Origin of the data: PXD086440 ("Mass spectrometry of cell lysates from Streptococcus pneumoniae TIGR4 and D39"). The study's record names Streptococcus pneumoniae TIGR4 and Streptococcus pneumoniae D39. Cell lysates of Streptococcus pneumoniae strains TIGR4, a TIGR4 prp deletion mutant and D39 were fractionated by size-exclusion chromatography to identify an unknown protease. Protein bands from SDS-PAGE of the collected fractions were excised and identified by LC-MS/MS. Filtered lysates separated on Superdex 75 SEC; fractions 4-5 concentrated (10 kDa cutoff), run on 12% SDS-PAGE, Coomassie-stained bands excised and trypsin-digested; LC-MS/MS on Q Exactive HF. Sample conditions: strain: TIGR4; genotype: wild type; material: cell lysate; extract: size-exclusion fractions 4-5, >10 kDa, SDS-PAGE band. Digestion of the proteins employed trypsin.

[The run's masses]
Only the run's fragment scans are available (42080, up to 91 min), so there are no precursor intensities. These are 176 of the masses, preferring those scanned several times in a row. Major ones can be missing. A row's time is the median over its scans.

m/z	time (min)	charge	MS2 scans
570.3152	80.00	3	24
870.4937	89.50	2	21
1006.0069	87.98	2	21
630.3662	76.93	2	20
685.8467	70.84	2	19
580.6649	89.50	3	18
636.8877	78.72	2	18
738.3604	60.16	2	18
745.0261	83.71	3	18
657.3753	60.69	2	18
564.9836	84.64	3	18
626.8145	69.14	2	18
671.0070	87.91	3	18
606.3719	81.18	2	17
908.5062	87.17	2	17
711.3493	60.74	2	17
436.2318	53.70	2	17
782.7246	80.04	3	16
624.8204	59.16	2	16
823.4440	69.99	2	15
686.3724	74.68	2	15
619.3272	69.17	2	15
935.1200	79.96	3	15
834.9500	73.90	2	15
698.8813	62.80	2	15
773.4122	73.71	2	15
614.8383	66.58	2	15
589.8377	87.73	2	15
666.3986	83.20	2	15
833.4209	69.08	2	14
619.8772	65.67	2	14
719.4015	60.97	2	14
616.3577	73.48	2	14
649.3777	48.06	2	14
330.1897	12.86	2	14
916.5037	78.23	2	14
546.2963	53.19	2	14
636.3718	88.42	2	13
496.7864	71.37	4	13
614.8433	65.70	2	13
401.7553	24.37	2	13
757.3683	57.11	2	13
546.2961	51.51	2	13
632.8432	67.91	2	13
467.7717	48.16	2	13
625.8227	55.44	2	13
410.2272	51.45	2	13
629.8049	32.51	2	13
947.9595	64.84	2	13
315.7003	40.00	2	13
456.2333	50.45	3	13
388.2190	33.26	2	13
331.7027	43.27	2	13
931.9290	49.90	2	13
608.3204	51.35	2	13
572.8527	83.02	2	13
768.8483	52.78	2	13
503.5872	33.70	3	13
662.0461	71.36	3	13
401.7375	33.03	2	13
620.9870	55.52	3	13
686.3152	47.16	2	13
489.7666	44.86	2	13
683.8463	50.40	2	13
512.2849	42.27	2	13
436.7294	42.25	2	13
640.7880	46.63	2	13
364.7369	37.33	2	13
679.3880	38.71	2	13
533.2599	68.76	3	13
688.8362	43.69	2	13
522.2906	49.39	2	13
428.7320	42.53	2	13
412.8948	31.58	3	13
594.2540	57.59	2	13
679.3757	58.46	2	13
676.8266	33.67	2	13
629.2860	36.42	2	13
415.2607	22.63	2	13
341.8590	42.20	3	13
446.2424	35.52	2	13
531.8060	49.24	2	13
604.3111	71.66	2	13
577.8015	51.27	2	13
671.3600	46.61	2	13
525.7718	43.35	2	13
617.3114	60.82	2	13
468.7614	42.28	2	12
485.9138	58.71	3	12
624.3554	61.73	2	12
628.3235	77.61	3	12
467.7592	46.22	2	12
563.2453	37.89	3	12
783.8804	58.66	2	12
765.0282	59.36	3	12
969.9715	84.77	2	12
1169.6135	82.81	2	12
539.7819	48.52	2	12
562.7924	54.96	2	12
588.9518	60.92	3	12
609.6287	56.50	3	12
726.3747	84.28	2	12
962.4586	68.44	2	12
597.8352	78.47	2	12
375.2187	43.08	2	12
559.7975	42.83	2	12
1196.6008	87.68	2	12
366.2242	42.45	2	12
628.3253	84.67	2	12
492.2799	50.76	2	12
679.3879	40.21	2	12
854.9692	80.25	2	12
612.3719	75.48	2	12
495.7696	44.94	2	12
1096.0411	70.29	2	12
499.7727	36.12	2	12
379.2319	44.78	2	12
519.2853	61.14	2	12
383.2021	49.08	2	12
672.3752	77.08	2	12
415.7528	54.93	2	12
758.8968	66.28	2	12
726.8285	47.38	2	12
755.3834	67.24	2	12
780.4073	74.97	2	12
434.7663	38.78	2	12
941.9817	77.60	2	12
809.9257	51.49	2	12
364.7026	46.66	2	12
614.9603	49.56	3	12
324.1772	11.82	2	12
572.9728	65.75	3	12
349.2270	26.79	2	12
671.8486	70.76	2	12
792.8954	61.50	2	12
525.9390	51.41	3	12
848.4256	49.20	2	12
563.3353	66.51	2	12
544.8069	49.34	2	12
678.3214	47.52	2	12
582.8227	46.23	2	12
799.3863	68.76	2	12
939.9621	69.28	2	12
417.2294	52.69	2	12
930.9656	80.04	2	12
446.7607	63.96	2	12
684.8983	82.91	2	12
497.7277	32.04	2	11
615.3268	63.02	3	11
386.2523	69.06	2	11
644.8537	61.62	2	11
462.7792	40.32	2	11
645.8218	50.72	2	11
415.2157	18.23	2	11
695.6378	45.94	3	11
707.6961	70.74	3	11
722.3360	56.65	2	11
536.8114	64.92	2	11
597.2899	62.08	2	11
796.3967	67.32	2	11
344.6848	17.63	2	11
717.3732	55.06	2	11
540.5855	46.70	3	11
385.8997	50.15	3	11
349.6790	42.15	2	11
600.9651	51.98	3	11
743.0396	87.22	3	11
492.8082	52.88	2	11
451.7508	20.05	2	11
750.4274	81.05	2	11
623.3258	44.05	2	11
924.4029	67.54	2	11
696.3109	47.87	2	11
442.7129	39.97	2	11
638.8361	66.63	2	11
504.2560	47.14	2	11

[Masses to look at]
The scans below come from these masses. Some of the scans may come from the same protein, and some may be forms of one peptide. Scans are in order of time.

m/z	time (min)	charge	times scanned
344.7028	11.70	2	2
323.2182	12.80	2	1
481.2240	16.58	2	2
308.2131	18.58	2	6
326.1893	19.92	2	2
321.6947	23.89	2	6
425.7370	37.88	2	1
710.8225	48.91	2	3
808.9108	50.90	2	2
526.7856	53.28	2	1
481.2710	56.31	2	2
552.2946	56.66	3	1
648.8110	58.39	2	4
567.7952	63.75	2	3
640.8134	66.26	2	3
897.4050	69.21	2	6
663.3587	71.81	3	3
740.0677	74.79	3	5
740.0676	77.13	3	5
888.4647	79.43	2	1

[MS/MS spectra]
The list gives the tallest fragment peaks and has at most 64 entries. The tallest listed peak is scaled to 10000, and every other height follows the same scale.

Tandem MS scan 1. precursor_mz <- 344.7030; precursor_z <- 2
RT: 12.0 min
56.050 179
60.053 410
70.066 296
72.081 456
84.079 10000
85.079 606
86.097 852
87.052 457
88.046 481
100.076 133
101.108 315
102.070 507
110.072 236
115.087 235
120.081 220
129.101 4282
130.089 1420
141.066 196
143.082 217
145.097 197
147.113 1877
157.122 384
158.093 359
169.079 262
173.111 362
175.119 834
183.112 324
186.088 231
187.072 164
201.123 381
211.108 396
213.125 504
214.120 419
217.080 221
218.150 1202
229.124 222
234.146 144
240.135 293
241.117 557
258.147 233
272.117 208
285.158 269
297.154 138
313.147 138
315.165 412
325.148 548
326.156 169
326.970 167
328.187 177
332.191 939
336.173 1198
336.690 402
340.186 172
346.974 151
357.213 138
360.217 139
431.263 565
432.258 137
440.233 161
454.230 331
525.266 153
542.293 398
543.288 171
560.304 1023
Annotated peaks: nothing assigned
Call: unknown

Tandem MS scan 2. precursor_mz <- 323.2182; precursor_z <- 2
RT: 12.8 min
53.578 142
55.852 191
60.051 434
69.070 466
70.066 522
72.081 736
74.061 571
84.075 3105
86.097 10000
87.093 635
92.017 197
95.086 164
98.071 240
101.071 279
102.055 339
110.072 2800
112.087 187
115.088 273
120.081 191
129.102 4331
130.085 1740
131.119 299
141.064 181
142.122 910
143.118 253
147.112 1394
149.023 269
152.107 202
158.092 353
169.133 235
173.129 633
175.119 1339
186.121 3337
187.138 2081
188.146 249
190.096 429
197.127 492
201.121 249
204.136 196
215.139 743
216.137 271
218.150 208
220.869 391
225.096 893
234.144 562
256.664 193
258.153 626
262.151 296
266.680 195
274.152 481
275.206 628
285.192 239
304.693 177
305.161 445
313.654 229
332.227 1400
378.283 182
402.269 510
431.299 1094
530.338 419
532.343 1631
Annotated peaks: nothing assigned
Call: not identified

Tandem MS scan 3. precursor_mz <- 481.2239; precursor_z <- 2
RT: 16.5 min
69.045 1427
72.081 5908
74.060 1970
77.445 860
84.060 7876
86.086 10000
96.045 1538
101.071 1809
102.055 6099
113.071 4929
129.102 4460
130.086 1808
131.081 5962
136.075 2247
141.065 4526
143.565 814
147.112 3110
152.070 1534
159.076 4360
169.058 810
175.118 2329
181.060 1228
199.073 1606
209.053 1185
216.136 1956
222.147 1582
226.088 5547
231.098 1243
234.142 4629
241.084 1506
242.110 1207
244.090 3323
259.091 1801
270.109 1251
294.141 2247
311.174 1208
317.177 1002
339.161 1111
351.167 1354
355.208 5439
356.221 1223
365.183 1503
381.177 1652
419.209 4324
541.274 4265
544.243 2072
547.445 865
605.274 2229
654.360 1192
Annotated peaks: a1 (102.055), y3-CH4SO (355.208), y3 (419.209), y5-CH4SO (541.274), b2 (244.090), y1 (175.118), y5 (605.274), y6-NH3++ (351.167), y6-CH4SO (654.360), b3-H2O (339.161)
Call: ENLGEPM(ox)R
Estimated probability: 0.95

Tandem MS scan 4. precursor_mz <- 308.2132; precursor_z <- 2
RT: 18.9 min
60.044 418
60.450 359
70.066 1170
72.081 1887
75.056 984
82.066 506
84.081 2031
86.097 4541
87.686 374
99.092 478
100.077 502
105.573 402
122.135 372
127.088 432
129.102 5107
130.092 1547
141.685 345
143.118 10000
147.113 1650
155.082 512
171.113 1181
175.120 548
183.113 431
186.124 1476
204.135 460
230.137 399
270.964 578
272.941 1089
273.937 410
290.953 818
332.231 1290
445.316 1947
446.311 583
Annotated peaks: nothing assigned
Call: unidentified

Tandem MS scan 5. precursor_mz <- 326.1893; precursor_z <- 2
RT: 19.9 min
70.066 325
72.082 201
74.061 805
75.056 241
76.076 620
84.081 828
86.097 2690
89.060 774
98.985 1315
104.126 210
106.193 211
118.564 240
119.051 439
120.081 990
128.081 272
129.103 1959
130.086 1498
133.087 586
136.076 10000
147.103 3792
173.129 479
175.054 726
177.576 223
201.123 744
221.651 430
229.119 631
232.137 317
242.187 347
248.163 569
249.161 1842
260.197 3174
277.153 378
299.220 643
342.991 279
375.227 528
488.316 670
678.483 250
Annotated peaks: nothing assigned
Call: unknown

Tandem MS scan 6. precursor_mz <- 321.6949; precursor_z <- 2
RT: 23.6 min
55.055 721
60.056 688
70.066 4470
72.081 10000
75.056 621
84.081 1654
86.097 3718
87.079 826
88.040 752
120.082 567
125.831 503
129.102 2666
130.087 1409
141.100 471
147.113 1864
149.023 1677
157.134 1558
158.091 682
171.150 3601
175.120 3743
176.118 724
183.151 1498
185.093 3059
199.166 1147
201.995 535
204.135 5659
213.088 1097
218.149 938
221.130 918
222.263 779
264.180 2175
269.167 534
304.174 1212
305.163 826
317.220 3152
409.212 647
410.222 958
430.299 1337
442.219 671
Annotated peaks: nothing assigned
Call: no peptide assigned

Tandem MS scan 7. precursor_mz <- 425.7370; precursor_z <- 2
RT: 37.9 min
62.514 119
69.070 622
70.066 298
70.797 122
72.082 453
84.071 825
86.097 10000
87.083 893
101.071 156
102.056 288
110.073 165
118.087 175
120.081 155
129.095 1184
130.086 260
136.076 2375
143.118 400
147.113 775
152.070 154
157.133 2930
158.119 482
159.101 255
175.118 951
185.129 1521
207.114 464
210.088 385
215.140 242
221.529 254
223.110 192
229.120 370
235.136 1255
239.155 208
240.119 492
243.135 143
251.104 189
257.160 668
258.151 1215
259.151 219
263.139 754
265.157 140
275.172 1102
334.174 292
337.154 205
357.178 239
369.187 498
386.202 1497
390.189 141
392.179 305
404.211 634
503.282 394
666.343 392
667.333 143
Annotated peaks: imm. L/I (86.097), a2 (157.133), imm. Y (136.076), b2 (185.129), y3-H2O (386.202), y2 (275.172), y1 (147.113), int. YV (263.139), y2-H2O (257.160), y3 (404.211), imm. V (72.082), y4 (503.282), y5 (666.343), int. VE (229.120), int. YVE (392.179), int. AYV (334.174), imm. E (102.056), y1-NH3 (130.086), int. VEQ (357.178), imm. Q (101.071), y4-H2O++ (243.135)
Call: IAYVEQK
Estimated probability: 0.99

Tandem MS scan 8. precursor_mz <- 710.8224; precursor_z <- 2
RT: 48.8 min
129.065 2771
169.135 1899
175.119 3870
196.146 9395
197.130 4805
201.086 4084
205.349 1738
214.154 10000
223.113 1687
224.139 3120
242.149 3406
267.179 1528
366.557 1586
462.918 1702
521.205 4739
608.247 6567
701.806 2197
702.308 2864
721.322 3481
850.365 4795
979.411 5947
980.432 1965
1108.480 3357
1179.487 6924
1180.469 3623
Annotated peaks: a2 (214.154), y10 (1179.487), y5 (608.247), y8 (979.411), y7 (850.365), y4 (521.205), int. AE (201.086), y1 (175.119), y6 (721.322), b2 (242.149), b2-H2O (224.139), precursor-NH3++ (702.308), precursor-H2O++ (701.806)
Call: QIAEEELSGC(cam)ER
Estimated probability: 0.99

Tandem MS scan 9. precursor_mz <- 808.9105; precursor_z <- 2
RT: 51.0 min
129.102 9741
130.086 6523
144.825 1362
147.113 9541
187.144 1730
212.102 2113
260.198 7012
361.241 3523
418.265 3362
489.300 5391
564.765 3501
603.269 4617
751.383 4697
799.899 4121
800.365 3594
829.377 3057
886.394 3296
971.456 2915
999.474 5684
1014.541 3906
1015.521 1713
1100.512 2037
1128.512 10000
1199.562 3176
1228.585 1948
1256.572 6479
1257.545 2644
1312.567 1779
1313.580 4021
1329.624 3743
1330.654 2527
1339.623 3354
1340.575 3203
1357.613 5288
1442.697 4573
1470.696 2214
Annotated peaks: b10 (1128.512), y1-H2O (129.102), y1 (147.113), y2 (260.198), y1-NH3 (130.086), b12 (1256.572), b9 (999.474), y5 (489.300), b13 (1357.613), y14++ (751.383), b5 (603.269), precursor-H2O++ (799.899), y10 (1014.541), a13 (1329.624), y3 (361.241), b10++ (564.765), y4 (418.265), b13-H2O (1339.623), b8 (886.394), b13-NH3 (1340.575), b11 (1199.562), b7 (829.377), b14 (1470.696), a10 (1100.512), a12 (1228.585)
Call: DTTERPEGIEAGTLK
Estimated probability: 0.99

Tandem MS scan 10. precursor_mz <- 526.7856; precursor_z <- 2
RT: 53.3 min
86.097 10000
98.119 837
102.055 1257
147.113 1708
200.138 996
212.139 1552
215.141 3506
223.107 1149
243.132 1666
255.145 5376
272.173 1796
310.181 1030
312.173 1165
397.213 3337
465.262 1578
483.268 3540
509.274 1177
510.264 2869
Annotated peaks: imm. L/I (86.097), a2 (215.141), y3 (397.213), y1 (147.113), b2 (243.132), imm. E (102.055), y2 (310.181)
Call: IENLSVSYK
Estimated probability: 0.55

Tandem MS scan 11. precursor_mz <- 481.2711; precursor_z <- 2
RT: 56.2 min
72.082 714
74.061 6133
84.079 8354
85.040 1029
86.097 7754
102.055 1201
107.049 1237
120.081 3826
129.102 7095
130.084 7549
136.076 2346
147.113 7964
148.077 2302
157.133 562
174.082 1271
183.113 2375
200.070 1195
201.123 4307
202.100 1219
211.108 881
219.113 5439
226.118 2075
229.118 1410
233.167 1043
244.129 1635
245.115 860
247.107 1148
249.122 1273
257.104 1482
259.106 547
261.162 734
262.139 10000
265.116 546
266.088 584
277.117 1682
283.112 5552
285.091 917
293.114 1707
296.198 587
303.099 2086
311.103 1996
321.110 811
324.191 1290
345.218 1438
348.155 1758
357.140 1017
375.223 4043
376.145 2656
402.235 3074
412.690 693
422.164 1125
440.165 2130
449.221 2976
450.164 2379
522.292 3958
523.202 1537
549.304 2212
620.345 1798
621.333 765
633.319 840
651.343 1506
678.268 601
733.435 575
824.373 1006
Annotated peaks: y1 (147.113), imm. L/I (86.097), y1-NH3 (130.084), y1-H2O (129.102), imm. T (74.061), a2 (201.123), imm. F (120.081), y4 (402.235), y5 (549.304), y6 (620.345), y3 (345.218), b2 (229.118), b3-H2O (324.191), a1 (102.055), b2-H2O (211.108), imm. V (72.082), y7 (733.435)
Call: EVIAFGPTK
Estimated probability: 0.99

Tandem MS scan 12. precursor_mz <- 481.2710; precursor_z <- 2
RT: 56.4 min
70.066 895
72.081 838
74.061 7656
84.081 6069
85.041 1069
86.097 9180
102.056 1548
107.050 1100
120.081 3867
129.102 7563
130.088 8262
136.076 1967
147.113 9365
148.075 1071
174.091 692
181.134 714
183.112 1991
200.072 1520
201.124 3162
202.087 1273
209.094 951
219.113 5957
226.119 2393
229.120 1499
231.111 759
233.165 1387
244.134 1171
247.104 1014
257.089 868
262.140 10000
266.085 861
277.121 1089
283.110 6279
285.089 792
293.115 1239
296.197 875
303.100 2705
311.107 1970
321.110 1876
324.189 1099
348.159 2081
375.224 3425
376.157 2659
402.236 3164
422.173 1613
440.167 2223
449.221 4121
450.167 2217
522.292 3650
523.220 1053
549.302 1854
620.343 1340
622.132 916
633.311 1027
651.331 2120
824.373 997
The same precursor as scan 11 and at about the same time. The peaks in common include scan 11's b2, y1, y4, y5 and y6.
Annotated peaks: y1 (147.113), imm. L/I (86.097), y1-NH3 (130.088), imm. T (74.061), y1-H2O (129.102), imm. K-NH3 (84.081), imm. F (120.081), y4 (402.236), a2 (201.124), y5 (549.302), a1 (102.056), b2 (229.120), y6 (620.343), b3-H2O (324.189), imm. P (70.066), imm. V (72.081)
Call: EVIAFGPTK
Estimated probability: 0.98

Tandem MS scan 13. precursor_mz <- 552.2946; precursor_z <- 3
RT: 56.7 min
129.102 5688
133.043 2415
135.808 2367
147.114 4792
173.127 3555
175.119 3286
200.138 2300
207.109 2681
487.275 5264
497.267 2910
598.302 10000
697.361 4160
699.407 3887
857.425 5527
Annotated peaks: y5 (598.302), y6 (697.361), b6 (699.407), y1 (175.119), y4 (497.267), imm. C(cam) (133.043)
Call: KNIETLVC(cam)VTGQHR
Estimated probability: 0.90

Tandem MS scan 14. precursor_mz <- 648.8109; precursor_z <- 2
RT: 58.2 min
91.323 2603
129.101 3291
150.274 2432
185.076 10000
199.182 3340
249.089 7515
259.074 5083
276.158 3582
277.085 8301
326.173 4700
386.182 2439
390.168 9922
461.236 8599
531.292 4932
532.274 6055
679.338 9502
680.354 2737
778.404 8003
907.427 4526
Annotated peaks: b3 (390.168), y6 (679.338), y4 (461.236), b2 (277.085), y7 (778.404), a2 (249.089), y5 (532.274), b2-H2O (259.074), b3-CH4SO (326.173), y2 (276.158), y1-H2O (129.101)
Call: M(ox)ELEVFAGQEK
Estimated probability: 0.99

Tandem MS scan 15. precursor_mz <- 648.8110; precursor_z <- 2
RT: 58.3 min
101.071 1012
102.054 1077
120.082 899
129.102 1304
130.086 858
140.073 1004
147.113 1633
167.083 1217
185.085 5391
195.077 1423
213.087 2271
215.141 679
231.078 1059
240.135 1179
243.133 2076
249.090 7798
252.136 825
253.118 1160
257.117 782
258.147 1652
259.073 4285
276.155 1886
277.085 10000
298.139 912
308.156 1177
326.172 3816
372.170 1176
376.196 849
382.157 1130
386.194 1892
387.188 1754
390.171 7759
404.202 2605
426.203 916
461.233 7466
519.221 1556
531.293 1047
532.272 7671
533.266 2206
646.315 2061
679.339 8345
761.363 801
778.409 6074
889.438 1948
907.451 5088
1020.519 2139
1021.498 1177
The same precursor as scan 14 and at about the same time. The peaks in common include scan 14's b2, b3, y2, y4, y5, y6 and y7.
Annotated peaks: b2 (277.085), y6 (679.339), a2 (249.090), b3 (390.171), y5 (532.272), y4 (461.233), y7 (778.409), y8 (907.451), b2-H2O (259.073), b3-CH4SO (326.172), b2-CH4SO (213.087), y9 (1020.519), int. EL (243.133), y8-H2O (889.438), y2 (276.155), y3-NH3 (387.188), y2-H2O (258.147), y1 (147.113), b4 (519.221), y1-H2O (129.102), imm. E (102.054), imm. Q (101.071), imm. F (120.082), y1-NH3 (130.086), int. EL-CO (215.141)
Call: M(ox)ELEVFAGQEK
Estimated probability: 0.99

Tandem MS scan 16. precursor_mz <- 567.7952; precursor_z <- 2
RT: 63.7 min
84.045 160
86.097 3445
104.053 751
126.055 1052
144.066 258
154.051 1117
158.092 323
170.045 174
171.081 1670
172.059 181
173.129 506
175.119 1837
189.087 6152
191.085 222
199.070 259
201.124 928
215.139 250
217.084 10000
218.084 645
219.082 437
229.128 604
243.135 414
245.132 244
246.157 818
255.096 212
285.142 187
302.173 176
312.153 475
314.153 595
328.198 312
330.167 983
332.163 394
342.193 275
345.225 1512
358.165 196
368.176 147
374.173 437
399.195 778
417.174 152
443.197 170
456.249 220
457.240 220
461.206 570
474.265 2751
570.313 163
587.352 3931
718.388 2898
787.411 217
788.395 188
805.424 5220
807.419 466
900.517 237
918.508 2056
Annotated peaks: b2 (217.084), a2 (189.087), y7 (805.424), y5 (587.352), imm. L/I (86.097), y6 (718.388), y4 (474.265), y8 (918.508), y1 (175.119), y3 (345.225), b3 (330.167), int. LS (201.124), y2 (246.157), b4-H2O (399.195), imm. M (104.053), y2-NH3 (229.128), int. LSM-H2O (314.153), int. ELSM (461.206), int. LS-CO (173.129), b3-H2O (312.153), int. SM (219.082), int. MIE (374.173), int. EL (243.135), int. LSM (332.163), y1-NH3 (158.092), y3-NH3 (328.198), b2-H2O (199.070), int. EL-CO (215.139), int. MI (245.132), int. SM-CO (191.085), y4-NH3 (457.240), y4-H2O (456.249), y7-H2O (787.411), y7-NH3 (788.395), a3 (302.173), imm. E-H2O (84.045)
Call: SELSMIEVAR
Estimated probability: 0.99

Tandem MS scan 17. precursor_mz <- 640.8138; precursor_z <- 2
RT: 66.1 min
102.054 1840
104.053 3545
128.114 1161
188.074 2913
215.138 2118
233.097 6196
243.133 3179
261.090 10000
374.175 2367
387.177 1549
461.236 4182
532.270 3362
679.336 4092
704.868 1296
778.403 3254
Compared with scan 14, the neutral mass is about 15.99 Da lighter. The peaks in common include that scan's y4, y5, y6 and y7. Moved by the same mass: that scan's b2 to 261.090, b3 to 374.175.
Annotated peaks: b2 (261.090), a2 (233.097), y4 (461.236), y6 (679.336), imm. M (104.053), y5 (532.270), y7 (778.403), int. EL (243.133), b3 (374.175), int. EL-CO (215.138), imm. E (102.054)
Call: MELEVFAGQEK
Estimated probability: 0.99

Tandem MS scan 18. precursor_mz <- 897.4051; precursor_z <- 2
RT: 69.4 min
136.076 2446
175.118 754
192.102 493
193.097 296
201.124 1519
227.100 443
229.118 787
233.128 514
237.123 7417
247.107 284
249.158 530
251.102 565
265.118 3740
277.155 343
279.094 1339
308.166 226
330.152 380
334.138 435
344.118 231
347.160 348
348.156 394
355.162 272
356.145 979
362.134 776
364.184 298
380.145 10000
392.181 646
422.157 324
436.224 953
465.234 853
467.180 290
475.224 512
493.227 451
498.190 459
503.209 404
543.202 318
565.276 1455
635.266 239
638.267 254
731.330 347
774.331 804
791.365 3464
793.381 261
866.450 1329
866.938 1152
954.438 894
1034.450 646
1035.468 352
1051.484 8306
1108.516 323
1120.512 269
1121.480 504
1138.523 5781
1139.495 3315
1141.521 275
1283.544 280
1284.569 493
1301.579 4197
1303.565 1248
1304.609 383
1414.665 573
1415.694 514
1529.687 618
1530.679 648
Annotated peaks: b3 (380.145), y8 (1051.484), a2 (237.123), y9 (1138.523), y10 (1301.579), b2 (265.118), y6 (791.365), imm. Y (136.076), int. DI-CO (201.124), y4 (565.276), int. PEE (356.145), y3 (436.224), y7 (954.438), a4 (465.234), y6-NH3 (774.331), int. DI (229.118), b3-H2O (362.134), y1 (175.118), y12 M+1 (1530.679), int. YDI (392.181), y8-NH3 (1034.450), y12 (1529.687), y11 (1414.665), int. YS (251.102), int. IY-CO (249.158), b4-H2O (475.224), y9-NH3 (1121.480), y10-NH3 (1284.569), b4 (493.227), int. PE (227.100), int. YSP (348.156), int. IY (277.155), int. IYS (364.184), b2-H2O (247.107), y9-H2O (1120.512)
Call: TYDIYSPYPEEFNR
Estimated probability: 0.99

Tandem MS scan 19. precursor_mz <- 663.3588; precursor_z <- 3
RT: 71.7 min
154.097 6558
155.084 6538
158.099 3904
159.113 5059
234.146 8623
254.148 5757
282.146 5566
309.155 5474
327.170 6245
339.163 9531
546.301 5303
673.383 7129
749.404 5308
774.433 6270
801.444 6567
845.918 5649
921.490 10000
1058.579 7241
Annotated peaks: y8 (921.490), b4-NH3 (339.163), y2 (234.146), y9 (1058.579), y6 (673.383), y7 (774.433), b3-NH3 (282.146)
Call: QAVGVLAQYHFTPTQLSK
Estimated probability: 0.90

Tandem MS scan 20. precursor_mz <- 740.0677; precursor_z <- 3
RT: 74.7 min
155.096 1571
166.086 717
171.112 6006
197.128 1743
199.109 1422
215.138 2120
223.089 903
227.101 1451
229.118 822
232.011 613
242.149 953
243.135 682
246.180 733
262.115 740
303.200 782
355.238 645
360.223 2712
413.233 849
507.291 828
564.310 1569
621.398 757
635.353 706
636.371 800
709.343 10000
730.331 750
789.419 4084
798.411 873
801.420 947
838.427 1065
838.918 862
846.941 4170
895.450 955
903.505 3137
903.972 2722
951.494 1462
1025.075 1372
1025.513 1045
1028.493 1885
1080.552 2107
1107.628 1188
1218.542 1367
Annotated peaks: b2 (171.112), y15++ (789.419), y4 (360.223), y6 (564.310), y8 (798.411), b4 (413.233), y5 (507.291), y3 (303.200), int. GFG (262.115), y2 (246.180), y7 (635.353)
Call: AVEILNNAERPVIYAGFGGVK selected as M+1
Estimated probability: 0.90

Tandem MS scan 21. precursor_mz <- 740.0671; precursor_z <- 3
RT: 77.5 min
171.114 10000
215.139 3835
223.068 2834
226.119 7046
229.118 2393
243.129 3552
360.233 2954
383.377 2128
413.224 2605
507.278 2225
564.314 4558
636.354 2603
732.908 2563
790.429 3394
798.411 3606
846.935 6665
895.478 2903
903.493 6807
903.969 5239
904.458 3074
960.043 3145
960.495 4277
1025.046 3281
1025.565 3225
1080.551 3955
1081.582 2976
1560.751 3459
Annotated peaks: b16++ (903.493), b15++ (846.935), b9 (1080.551), y9 (1025.565), y7++ (413.224)
Call: (pyro)-QINSLYQHLLTVIADLHEK
Estimated probability: 0.50
Other possibilities: AVEILNNAERPVIYAGFGGVK selected as M+1 (confidence 0.10)
More than one peptide fits the precursor and some of the fragments.

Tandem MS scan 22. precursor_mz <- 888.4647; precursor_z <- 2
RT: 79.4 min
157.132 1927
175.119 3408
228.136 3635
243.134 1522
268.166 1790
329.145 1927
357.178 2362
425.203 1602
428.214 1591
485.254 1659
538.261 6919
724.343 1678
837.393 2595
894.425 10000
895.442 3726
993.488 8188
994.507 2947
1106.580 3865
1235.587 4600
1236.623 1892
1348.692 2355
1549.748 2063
Annotated peaks: y8 (894.425), y9 (993.488), y4 (538.261), y10 (1106.580), b2 (228.136), y1 (175.119), b3 (357.178), y12 (1348.692), int. QEA (329.145), b4 (428.214), int. LE (243.134)
Call: VQEALEIVGLADYAER
Estimated probability: 0.99

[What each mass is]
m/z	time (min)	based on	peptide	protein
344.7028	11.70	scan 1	not assigned	-
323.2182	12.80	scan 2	not assigned	-
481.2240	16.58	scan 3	ENLGEPM(ox)R	cps4I
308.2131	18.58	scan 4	not assigned	-
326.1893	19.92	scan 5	not assigned	-
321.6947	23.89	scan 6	not assigned	-
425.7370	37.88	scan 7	IAYVEQK	psaB
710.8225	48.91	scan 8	QIAEEELSGC(cam)ER	cps4I
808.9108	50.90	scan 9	DTTERPEGIEAGTLK	cps4I
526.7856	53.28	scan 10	IENLSVSYK (uncertain)	psaB, if the peptide is right
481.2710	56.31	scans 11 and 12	EVIAFGPTK	psaB
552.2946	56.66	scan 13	KNIETLVC(cam)VTGQHR	cps4I
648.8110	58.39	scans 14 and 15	M(ox)ELEVFAGQEK	rpoE
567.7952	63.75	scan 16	SELSMIEVAR	rpoE
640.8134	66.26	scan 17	MELEVFAGQEK	rpoE
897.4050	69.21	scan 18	TYDIYSPYPEEFNR	cps4I
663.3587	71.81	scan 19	QAVGVLAQYHFTPTQLSK	cps4I
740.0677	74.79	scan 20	AVEILNNAERPVIYAGFGGVK selected as M+1	spxB
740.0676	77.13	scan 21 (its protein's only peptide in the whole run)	(pyro)-QINSLYQHLLTVIADLHEK (only a guess)	vncS, if the peptide is right (rests on one peptide)
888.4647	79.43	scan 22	VQEALEIVGLADYAER	psaB

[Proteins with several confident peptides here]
- Scans 3, 8, 9, 13, 18 and 19: 6 peptides of UDP-N-acetylglucosamine 2-epimerase (non-hydrolyzing) (cps4I, A0A0H2UNF3). These scans cover residues 28-41, 123-154, 208-215, 245-256 and 301-315 of its 365 residues.
- Scans 7, 11, 12 and 22: 3 peptides of Manganese ABC transporter, ATP-binding protein (psaB, A0A0H2ZNF3). These scans cover residues 71-77, 114-129 and 209-217 of its 240 residues. Scan 10 may belong here too.
- Scans 14, 15, 16 and 17: 2 peptides of Probable DNA-directed RNA polymerase subunit delta (rpoE, Q04LZ9). These scans cover residues 1-21 of its 195 residues.